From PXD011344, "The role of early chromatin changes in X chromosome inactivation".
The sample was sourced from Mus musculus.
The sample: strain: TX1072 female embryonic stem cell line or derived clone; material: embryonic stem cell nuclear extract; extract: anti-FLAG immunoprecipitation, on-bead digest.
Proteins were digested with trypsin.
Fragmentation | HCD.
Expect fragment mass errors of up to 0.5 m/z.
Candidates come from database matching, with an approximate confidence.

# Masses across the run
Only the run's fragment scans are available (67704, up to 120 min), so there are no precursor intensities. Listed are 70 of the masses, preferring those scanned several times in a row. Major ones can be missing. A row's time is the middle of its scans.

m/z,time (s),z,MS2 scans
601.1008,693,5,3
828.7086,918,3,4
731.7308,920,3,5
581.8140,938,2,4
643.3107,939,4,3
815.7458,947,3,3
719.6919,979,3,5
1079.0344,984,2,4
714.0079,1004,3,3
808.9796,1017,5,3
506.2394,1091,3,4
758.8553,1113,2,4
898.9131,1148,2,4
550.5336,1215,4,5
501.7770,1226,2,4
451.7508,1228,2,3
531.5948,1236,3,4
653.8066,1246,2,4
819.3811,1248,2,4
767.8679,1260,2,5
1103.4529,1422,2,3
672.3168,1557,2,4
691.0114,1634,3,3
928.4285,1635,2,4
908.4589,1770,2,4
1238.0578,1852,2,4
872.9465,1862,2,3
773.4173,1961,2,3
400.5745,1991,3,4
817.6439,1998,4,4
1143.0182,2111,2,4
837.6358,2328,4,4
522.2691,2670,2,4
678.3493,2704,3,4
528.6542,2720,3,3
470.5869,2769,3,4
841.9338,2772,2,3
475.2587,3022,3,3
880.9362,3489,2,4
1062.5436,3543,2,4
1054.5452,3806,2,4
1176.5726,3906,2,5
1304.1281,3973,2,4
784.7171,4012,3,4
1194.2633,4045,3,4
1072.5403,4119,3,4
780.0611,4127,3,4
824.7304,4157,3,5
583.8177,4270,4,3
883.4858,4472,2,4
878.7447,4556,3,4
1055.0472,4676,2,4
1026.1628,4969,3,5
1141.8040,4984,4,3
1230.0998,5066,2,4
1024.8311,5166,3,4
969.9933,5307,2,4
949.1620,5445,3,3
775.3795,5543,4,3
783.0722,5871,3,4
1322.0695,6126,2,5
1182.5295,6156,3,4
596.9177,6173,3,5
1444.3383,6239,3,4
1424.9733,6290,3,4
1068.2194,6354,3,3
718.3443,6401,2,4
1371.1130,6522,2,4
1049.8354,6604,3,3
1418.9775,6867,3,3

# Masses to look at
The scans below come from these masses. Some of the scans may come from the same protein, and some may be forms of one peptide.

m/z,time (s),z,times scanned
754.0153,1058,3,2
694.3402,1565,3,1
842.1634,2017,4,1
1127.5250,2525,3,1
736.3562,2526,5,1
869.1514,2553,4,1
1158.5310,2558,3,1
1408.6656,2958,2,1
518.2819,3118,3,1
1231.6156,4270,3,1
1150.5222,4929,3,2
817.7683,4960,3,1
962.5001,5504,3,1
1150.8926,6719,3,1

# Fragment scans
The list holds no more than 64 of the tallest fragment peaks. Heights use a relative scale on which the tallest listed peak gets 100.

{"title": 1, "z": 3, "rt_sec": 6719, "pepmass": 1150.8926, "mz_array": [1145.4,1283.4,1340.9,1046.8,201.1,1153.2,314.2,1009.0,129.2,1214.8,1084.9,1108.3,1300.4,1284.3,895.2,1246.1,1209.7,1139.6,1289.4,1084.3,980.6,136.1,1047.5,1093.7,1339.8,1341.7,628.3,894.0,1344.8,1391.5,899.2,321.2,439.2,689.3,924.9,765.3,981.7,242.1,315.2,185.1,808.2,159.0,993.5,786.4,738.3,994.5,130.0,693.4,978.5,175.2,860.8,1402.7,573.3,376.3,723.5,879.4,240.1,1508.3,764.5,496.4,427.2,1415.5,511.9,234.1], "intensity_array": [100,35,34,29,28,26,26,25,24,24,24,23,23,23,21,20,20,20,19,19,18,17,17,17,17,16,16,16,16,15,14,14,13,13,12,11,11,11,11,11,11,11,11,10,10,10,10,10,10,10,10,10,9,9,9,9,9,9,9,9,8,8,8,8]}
Peptide: EALLSSAVDHGSDEARFWQDLMNIAGTTLSSK isolated at M+1
Confidence in the match: doubtful, 15%
Runners-up: EALLSSAVDHGSDEARFWQ(+0.98)DLMNIAGTTLSSK, doubtful, 15%; EALLSSAVDHGSDEARFWQDLMN(+0.98)IAGTTLSSK, doubtful, 5%
Assigned peaks (first sequence): 129.2 [y1-H2O+], 159.0 [imm(W)], 201.1 [b2+], 234.1 [y2+], 314.2 [b3+], 321.2 [y3+], 427.2 [b4+], 496.4 [b5-H2O+ or y10++], 693.4 [y7+], 764.5 [y8+], 1084.9 [y19++], 1108.3 [b20++], 1139.6 [a12+]

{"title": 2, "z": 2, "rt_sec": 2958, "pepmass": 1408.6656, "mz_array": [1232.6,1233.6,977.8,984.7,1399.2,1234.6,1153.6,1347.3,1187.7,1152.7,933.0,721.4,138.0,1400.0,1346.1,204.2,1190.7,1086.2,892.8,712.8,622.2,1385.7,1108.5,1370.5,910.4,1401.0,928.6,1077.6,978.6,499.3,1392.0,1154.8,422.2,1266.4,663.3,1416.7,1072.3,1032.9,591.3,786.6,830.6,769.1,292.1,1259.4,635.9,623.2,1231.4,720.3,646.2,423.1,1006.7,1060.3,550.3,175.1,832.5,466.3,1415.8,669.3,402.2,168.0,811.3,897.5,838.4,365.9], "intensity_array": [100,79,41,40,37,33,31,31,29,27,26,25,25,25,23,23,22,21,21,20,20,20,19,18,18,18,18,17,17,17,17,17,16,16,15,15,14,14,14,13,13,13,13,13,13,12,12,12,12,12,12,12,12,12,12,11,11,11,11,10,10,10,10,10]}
Peptide: AQMYQVQVNQGPSPGMGDQHLQFQK
Confidence in the match: fairly confident, 90%
Runners-up: nothing close
Assigned peaks: 422.2 [y3+], 466.3 [a4+], 550.3 [y4+], 622.2 [b5+], 663.3 [y5+], 721.4 [b6+], 832.5 [b7-NH3+], 928.6 [y7+], 984.7 [y18++], 1077.6 [b20++], 1190.7 [b10+], 1231.4 [y10+], 1385.7 [y12+], 1399.2 [p-H2O++]

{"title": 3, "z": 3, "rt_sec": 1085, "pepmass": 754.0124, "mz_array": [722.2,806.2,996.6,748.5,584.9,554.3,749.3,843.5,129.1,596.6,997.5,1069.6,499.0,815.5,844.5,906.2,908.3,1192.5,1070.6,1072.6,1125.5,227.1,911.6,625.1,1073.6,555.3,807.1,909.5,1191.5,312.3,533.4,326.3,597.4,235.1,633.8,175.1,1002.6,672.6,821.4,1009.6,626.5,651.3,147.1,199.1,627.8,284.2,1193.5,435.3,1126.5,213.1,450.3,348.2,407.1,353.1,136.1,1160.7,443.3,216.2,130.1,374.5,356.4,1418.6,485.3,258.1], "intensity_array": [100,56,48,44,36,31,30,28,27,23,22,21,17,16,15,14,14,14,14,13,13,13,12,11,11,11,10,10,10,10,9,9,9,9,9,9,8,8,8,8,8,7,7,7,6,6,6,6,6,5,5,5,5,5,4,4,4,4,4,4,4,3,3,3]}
Peptide: RTEQSQLPEPDASACNPSSSR
Confidence in the match: fairly confident, 90%
Runners-up: nothing close
Assigned peaks: 129.1 [a1+], 175.1 [y1+], 533.4 [y5+], 596.6 [y12++], 748.5 [p-H2O+++], 815.5 [a7+], 821.4 [y8+], 843.5 [b7+], 844.5 [b7+ M+1], 908.3 [y9+], 909.5 [y9+ M+1], 1069.6 [b9+], 1070.6 [b9+ M+1], 1191.5 [y12+]

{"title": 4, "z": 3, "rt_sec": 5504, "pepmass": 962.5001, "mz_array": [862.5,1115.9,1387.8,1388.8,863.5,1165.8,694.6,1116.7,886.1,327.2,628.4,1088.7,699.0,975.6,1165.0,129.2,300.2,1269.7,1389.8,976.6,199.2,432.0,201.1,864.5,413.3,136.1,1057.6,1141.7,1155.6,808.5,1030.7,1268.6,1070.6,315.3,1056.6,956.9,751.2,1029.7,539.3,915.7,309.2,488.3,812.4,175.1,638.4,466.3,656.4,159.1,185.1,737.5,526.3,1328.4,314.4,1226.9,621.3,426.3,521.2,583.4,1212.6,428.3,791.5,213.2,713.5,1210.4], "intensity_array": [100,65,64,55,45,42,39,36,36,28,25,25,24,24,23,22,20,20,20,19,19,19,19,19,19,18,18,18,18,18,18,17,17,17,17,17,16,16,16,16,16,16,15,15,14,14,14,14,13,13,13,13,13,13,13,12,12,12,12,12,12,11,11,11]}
Peptide: ETPTQVGNGGDTEVLPCVLLPLADKYR
Confidence in the match: confident, 99%
Runners-up: nothing close
Assigned peaks: 136.1 [imm(Y)], 175.1 [y1+], 213.2 [b2-H2O+], 300.2 [a3+], 432.0 [y7++], 466.3 [y3+], 488.3 [y8++], 539.3 [b5-H2O+], 638.4 [b6-H2O+], 656.4 [b6+], 694.6 [y12++], 713.5 [b7+], 751.2 [y13++], 862.5 [y7+], 863.5 [y7+ M+1], 886.1 [y25+++], 915.7 [y16++], 956.9 [p-H2O+++], 975.6 [y8+], 1056.6 [b11+], 1070.6 [y9-H2O+], 1088.7 [y9+], 1115.9 [y21++], 1165.0 [y22++], 1268.6 [b13-H2O+], 1328.4 [y25++], 1387.8 [y12+], 1388.8 [y12+ M+1]

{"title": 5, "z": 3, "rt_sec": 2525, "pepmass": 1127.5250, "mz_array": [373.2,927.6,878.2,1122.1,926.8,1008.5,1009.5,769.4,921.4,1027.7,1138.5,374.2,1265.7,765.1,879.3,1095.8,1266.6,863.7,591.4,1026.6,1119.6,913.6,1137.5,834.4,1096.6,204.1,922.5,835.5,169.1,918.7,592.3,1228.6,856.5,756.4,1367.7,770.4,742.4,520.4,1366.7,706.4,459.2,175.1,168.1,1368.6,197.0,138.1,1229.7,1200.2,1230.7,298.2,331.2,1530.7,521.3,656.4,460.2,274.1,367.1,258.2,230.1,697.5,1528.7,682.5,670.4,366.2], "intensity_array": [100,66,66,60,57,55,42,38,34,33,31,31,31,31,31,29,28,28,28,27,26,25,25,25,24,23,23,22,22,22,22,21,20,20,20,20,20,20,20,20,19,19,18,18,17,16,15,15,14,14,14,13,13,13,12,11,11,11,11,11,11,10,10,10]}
Peptide: SSRQPNVSGLSDNGEPVTSTTQESSGADAFPTR isolated at M+1
Confidence in the match: leaning, 65%
Runners-up: SSRQPNVSGLSDNGEPVTSTTQ(+0.98)ESSGADAFPTR, doubtful, 10%
Assigned peaks (first sequence): 175.1 [b2+ or y1+], 230.1 [b4++], 258.2 [y2-H2O+], 331.2 [b3+], 373.2 [y3+], 374.2 [y3+ M+1], 459.2 [b4+], 520.4 [y4+], 591.4 [y5+], 670.4 [b6+], 706.4 [y6+], 765.1 [b15++], 769.4 [b7+], 770.4 [b7+ M+1], 834.4 [y8+], 856.5 [b8+], 878.2 [y17++], 913.6 [b18++ or b9+], 921.4 [y9+], 922.5 [y9+ M+1], 926.8 [y18++], 1008.5 [y10+], 1009.5 [y10+ M+1], 1026.6 [b10+], 1096.6 [b11-NH3+], 1119.6 [y11-H2O+], 1122.1 [b22++], 1137.5 [y11+], 1228.6 [b12+], 1229.7 [b12+ M+1], 1265.7 [y12+], 1266.6 [y12+ M+1], 1366.7 [y13+], 1367.7 [y13+ M+1], 1528.7 [b15+]

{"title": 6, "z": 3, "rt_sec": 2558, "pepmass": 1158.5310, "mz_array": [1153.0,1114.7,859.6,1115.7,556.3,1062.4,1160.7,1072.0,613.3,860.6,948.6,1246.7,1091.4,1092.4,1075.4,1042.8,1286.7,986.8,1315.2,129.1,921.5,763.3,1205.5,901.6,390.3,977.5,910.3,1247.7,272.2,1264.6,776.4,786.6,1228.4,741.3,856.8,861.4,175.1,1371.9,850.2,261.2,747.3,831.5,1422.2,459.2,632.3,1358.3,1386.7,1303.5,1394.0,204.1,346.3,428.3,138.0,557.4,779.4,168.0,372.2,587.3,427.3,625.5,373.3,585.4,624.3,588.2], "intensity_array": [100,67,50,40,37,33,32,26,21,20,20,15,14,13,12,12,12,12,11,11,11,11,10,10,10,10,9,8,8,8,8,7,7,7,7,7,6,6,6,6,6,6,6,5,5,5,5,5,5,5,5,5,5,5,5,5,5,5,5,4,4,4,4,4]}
Peptide: SNWEDDEQDRQRVPGNWDAPMTSAGLKEGGK
Confidence in the match: fairly confident, 90%
Runners-up: nothing close
Assigned peaks: 129.1 [y1-H2O+], 204.1 [y2+], 261.2 [y3+], 372.2 [y4-H2O+], 390.3 [y4+], 613.3 [y6-H2O+], 632.3 [b5+], 747.3 [b6+], 831.5 [y16++], 859.6 [y17++], 948.6 [b25+++ or y26+++], 986.8 [y27+++], 1072.0 [b28+++], 1114.7 [b18++], 1246.7 [y13+], 1247.7 [y13+ M+1], 1358.3 [b23++], 1386.7 [b11-NH3+]

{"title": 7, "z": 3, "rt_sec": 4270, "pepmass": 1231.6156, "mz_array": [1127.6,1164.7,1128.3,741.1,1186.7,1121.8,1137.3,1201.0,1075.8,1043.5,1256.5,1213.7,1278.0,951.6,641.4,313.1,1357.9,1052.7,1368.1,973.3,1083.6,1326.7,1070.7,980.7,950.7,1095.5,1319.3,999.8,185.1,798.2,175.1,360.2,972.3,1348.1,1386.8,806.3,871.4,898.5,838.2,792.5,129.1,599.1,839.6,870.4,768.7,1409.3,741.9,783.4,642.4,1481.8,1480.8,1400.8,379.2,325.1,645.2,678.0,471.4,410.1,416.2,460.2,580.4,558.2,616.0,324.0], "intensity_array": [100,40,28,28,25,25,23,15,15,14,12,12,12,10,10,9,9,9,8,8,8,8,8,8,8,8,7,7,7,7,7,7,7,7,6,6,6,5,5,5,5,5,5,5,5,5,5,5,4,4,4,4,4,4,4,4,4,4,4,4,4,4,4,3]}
Peptide: LAQPPEFYEEAKLDDTSYN(+0.98)PGLLTTQEPAIGKR
Confidence in the match: tentative, 40%
Runners-up: LAQPPEFYEEAKLDDTSYNPGLLTTQEPAIGKR isolated at M+1, doubtful, 15%
Assigned peaks (first sequence): 175.1 [y1+], 185.1 [b2+], 313.1 [b3+], 360.2 [y3+], 410.1 [b4+], 641.4 [y6+], 642.4 [y6+ M+1], 741.1 [y14++], 783.4 [b7+], 898.5 [y8+], 1083.6 [y10-NH3+], 1121.8 [y30-H2O+++], 1127.6 [y30+++], 1164.7 [y31-H2O+++ or y31-NH3+++], 1186.7 [b10-H2O+], 1201.0 [y22-H2O++ or y22-NH3++], 1213.7 [y11+], 1326.7 [y12+], 1386.8 [b12-NH3+], 1480.8 [y14+], 1481.8 [y14+ M+1]

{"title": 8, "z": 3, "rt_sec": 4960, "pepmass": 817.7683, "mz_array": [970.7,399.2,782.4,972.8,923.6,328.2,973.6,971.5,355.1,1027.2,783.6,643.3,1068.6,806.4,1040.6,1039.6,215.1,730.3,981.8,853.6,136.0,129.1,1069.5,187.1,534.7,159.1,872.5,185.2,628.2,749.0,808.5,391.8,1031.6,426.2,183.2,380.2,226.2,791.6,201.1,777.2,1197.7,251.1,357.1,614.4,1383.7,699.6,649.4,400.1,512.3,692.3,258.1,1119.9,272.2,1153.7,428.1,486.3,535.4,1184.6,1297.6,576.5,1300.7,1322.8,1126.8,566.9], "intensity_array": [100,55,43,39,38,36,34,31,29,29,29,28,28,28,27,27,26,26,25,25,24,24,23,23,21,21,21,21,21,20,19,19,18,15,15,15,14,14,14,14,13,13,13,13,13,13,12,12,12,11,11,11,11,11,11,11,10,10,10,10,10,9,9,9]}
Peptide: DVLALPIFKQEEPQLSPENGAR
Confidence in the match: fairly confident, 90%
Runners-up: nothing close
Assigned peaks: 187.1 [a2+], 215.1 [b2+], 328.2 [b3+], 399.2 [b4+], 400.1 [b4+ M+1], 486.3 [y9++], 512.3 [b5+], 534.7 [y10++], 643.3 [y6+], 692.3 [b12++], 730.3 [y7+], 970.7 [y17++], 971.5 [y9+], 1027.2 [y18++], 1068.6 [y10+], 1069.5 [y10+ M+1], 1383.7 [b12+]

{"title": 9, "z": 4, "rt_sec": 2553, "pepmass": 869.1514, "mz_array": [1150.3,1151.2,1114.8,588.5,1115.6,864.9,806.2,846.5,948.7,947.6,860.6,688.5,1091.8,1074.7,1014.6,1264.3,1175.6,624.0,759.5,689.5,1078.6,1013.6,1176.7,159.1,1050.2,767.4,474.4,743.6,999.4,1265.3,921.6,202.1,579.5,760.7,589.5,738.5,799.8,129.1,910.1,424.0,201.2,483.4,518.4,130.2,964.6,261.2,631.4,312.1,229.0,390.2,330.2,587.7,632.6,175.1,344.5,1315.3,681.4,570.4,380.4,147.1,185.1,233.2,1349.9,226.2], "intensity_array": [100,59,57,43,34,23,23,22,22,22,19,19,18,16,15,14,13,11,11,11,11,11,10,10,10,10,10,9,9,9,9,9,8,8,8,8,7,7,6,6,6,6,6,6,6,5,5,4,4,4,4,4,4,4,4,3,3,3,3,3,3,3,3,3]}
The same neutral mass as scan 6, at another charge and at about the same time. Recurring here: that scan's b18++, y3+ and y4+.
Peptide: SNWEDDEQDRQRVPGNWDAPMTSAGLKEGGK
Confidence in the match: confident, 99%
Runners-up: nothing close
Assigned peaks: 129.1 [y1-H2O+], 147.1 [y1+], 159.1 [imm(W)], 185.1 [b2-NH3+], 202.1 [b2+], 261.2 [y3+], 380.4 [y8++], 390.2 [y4+], 424.0 [y9++], 474.4 [y10++], 518.4 [y5+], 588.5 [y12++], 624.0 [y13++], 631.4 [y6+], 681.4 [y14++], 688.5 [y7+], 689.5 [y7+ M+1], 743.6 [b18+++], 759.5 [y8+], 767.4 [b19+++], 846.5 [y9+], 864.9 [p-H2O++++], 947.6 [y10+], 1078.6 [y11+], 1091.8 [y29+++ or y21-NH3++], 1114.8 [b18++], 1150.3 [b19++], 1175.6 [y12+], 1176.7 [y12+ M+1], 1264.3 [b21++]

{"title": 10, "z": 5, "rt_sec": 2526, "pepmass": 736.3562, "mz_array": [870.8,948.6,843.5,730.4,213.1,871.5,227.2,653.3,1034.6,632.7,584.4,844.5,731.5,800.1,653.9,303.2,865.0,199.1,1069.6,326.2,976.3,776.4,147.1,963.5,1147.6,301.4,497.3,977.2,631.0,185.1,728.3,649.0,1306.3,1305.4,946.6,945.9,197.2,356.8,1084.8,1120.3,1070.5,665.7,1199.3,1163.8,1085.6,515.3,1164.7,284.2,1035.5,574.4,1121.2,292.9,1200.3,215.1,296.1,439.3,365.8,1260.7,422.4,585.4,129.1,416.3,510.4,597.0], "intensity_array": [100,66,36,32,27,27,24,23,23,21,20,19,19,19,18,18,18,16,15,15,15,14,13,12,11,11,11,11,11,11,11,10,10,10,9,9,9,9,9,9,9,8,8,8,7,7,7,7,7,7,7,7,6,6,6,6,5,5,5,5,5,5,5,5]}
Relative to scan 3, this peptide measures about 1417.73 Da heavier. Recurring here: that scan's b7+ and b9+. Moved by the same mass, divided by the ion's charge: scan 3's y12++ to 1305.4 (y26++ here).
Peptide: RTEQSQLPEPDASACNPSSSREDSSHSLALPVGPK
Confidence in the match: fairly confident, 90%
Runners-up: nothing close
Assigned peaks: 147.1 [y1+], 227.2 [y2-NH3+], 284.2 [y3-NH3+], 301.4 [y3+], 365.8 [b6++], 422.4 [b7++], 497.3 [y5+ or b4-H2O+], 515.3 [b4+], 597.0 [y12++], 730.4 [b6+], 731.5 [b6+ M+1], 776.4 [y23+++ or y8-H2O+], 800.1 [y24+++], 843.5 [b7+], 844.5 [b7+ M+1], 870.8 [y26+++], 945.9 [y28+++], 976.3 [y19++], 1034.6 [b20-H2O++], 1069.6 [b9+], 1070.5 [b9+ M+1], 1084.8 [y21++], 1120.3 [y22++], 1163.8 [y23++], 1199.3 [y24++], 1305.4 [y26++]

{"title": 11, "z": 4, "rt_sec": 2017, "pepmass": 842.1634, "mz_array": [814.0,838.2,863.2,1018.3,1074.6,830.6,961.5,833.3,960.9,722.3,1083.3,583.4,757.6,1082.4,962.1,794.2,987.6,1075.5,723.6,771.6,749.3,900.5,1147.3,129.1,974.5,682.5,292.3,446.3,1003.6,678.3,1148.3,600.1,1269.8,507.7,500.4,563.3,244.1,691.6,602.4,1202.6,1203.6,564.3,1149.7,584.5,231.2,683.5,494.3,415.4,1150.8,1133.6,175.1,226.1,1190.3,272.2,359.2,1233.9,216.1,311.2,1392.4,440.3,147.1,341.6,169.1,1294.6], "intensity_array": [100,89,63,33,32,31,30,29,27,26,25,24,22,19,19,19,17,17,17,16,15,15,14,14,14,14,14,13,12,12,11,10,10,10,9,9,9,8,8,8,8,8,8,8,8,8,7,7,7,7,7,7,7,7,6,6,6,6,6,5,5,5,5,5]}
Peptide: RQYDDAPSVPRGPTPSPVNEQSSAFVHSSPR
Confidence in the match: confident, 98%
Runners-up: nothing close
Assigned peaks: 129.1 [a1+], 175.1 [y1+], 272.2 [y2+], 292.3 [y5++], 341.6 [y6++], 359.2 [y3+], 415.4 [y7++], 446.3 [y4+], 494.3 [y9++], 563.3 [b4+], 583.4 [y5+], 584.5 [y5+ M+1], 678.3 [b5+], 682.5 [y6+], 683.5 [y6+ M+1], 722.3 [b20+++], 723.6 [y13++], 749.3 [b6+], 863.2 [b16++], 900.5 [y8+], 960.9 [b18++], 974.5 [b27+++], 987.6 [y9+], 1003.6 [y19-H2O++ or b28+++], 1018.3 [b19++], 1074.6 [y10+], 1075.5 [y10+ M+1], 1082.4 [b20++], 1190.3 [b22++], 1202.6 [y11+], 1233.9 [b23++], 1392.4 [b26++]

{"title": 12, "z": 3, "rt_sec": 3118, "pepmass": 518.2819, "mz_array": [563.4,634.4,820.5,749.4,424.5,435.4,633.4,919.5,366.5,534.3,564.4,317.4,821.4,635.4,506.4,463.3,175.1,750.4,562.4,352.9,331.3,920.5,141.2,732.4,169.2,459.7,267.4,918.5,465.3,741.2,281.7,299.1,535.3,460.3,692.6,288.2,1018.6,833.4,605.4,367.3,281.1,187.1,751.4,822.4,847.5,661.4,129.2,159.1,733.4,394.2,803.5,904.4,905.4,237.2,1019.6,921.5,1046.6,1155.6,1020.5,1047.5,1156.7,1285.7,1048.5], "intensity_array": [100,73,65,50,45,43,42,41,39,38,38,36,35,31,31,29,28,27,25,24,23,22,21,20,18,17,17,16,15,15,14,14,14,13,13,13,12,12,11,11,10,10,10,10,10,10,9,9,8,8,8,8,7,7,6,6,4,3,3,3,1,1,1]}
Peptide: APVEHVVADAGAFLR isolated at M+1
Confidence in the match: fairly confident, 90%
Runners-up: TVSFQAKESMIRR, doubtful, 5%
Assigned peaks (first sequence): 141.2 [a2+], 169.2 [b2+], 175.1 [y1+], 288.2 [y2+], 317.4 [b6++], 366.5 [b7++ or y7-H2O++], 435.4 [y3+], 459.7 [b9++], 506.4 [y4+], 534.3 [b5+], 535.3 [b5+ M+1], 563.4 [y5+], 564.4 [y5+ M+1], 605.4 [a6+], 633.4 [b6+], 634.4 [y6+], 635.4 [y6+ M+1], 692.6 [y13++], 732.4 [b7+], 733.4 [b7+ M+1], 741.2 [y14++], 749.4 [y7+], 750.4 [y7+ M+1], 803.5 [b8+], 820.5 [y8+], 821.4 [y8+ M+1], 918.5 [b9+], 919.5 [y9+], 920.5 [y9+ M+1], 1018.6 [y10+], 1019.6 [y10+ M+1], 1046.6 [b11+], 1047.5 [b11+ M+1], 1155.6 [y11+], 1156.7 [y11+ M+1]

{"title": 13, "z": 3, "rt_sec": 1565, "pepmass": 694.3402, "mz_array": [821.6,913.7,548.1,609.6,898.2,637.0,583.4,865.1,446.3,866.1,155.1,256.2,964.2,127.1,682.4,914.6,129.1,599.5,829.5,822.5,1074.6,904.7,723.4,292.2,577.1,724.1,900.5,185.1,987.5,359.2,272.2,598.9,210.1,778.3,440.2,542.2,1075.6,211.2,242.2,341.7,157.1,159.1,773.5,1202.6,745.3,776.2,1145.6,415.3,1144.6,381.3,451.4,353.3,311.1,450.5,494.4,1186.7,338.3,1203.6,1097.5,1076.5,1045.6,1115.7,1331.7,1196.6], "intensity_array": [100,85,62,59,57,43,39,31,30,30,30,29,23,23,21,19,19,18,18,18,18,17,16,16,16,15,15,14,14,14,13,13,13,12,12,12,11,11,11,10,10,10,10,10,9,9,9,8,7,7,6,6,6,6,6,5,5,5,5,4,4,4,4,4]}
Against scan 11, this peptide measures about 1284.63 Da lighter. Shared peaks include that scan's y6++, y7++, y8+, y9+, y9++, y10+, y11+ and y13++.
Peptide: GPTPSPVNEQSSAFVHSSPR
Confidence in the match: confident, 99%
Runners-up: nothing close
Assigned peaks: 127.1 [a2+], 155.1 [b2+], 157.1 [y1-H2O+], 256.2 [b3+], 272.2 [y2+], 292.2 [y5++], 341.7 [y6++], 353.3 [b4+], 359.2 [y3+], 415.3 [y7++], 440.2 [b5+], 446.3 [y4+], 494.4 [y9++], 548.1 [b11++ or y15+++], 577.1 [y16+++], 583.4 [y5+], 609.6 [y17+++], 682.4 [y6+], 723.4 [y13++], 821.6 [y15++], 829.5 [y7+], 865.1 [y16++], 900.5 [y8+], 904.7 [y17-H2O++], 913.7 [y17++], 964.2 [y18++], 987.5 [y9+], 1074.6 [y10+], 1075.6 [y10+ M+1], 1202.6 [y11+], 1203.6 [y11+ M+1], 1331.7 [y12+]

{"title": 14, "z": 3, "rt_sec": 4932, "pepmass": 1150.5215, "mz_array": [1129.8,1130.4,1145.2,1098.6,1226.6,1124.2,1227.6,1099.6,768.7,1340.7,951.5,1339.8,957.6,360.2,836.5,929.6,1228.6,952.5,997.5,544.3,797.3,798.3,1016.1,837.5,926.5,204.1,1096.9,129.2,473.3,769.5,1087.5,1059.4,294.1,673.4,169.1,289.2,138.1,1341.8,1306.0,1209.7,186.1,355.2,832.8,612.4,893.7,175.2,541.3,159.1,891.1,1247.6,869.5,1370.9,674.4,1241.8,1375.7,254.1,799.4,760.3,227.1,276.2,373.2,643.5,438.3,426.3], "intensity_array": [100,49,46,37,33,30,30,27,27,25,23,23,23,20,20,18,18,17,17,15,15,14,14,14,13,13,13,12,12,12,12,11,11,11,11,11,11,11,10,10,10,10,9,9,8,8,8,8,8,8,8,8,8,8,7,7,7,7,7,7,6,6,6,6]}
Peptide: AGPEADKEQAWDDEENAGPVLQFDYEALANR isolated at M+1
Confidence in the match: doubtful, 30%
Runners-up: AGPEADKEQAWDDEENAGPVLQ(+0.98)FDYEALANR, doubtful, 30%; AGPEADKEQAWDDEEN(+0.98)AGPVLQFDYEALANR, doubtful, 25%
Assigned peaks (first sequence): 129.2 [b2+], 159.1 [imm(W)], 175.2 [y1+], 289.2 [y2+], 355.2 [b4+], 360.2 [y3+], 426.3 [b5+], 473.3 [y4+], 541.3 [b6+], 544.3 [y5+], 673.4 [y6+], 768.7 [y13++], 832.8 [y15++], 836.5 [y7+], 837.5 [y7+ M+1], 893.7 [b16++], 926.5 [b9+], 951.5 [y8+], 952.5 [y8+ M+1], 957.6 [b18++], 997.5 [b10+], 1098.6 [y9+], 1099.6 [y9+ M+1], 1209.7 [y10-NH3+], 1226.6 [y10+], 1227.6 [y10+ M+1], 1339.8 [y11+]

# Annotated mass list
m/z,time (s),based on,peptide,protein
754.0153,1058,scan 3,RTEQSQLPEPDASACNPSSSR,Jcad
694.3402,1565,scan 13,GPTPSPVNEQSSAFVHSSPR,Jcad
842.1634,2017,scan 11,RQYDDAPSVPRGPTPSPVNEQSSAFVHSSPR,Jcad
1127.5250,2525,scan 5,SSRQPNVSGLSDNGEPVTSTTQESSGADAFPTR isolated at M+1 (uncertain),"Tet2, if the peptide is right"
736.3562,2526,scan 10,RTEQSQLPEPDASACNPSSSREDSSHSLALPVGPK,Jcad
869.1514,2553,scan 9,SNWEDDEQDRQRVPGNWDAPMTSAGLKEGGK,Dnajb6
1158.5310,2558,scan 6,SNWEDDEQDRQRVPGNWDAPMTSAGLKEGGK,Dnajb6
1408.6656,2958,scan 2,AQMYQVQVNQGPSPGMGDQHLQFQK,Tet2
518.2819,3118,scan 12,APVEHVVADAGAFLR isolated at M+1,Nob1
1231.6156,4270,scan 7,LAQPPEFYEEAKLDDTSYN(+0.98)PGLLTTQEPAIGKR (only a guess),"Jcad, if the peptide is right"
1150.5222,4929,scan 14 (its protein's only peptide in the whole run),AGPEADKEQAWDDEENAGPVLQFDYEALANR isolated at M+1 (modification uncertain),Rrp1 (rests on one peptide)
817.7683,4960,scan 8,DVLALPIFKQEEPQLSPENGAR,Tfcp2l1
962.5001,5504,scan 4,ETPTQVGNGGDTEVLPCVLLPLADKYR,Jcad
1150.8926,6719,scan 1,EALLSSAVDHGSDEARFWQDLMNIAGTTLSSK isolated at M+1 (only a guess),"Cct2, if the peptide is right"

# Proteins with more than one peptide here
- Scans 3, 4, 10, 11 and 13: 5 peptides of Junctional cadherin 5-associated protein (Jcad, Q5DTX6). These scans cover residues 471-501, 998-1024 and 1087-1121 of its 1320 residues. Scan 7 may belong here too.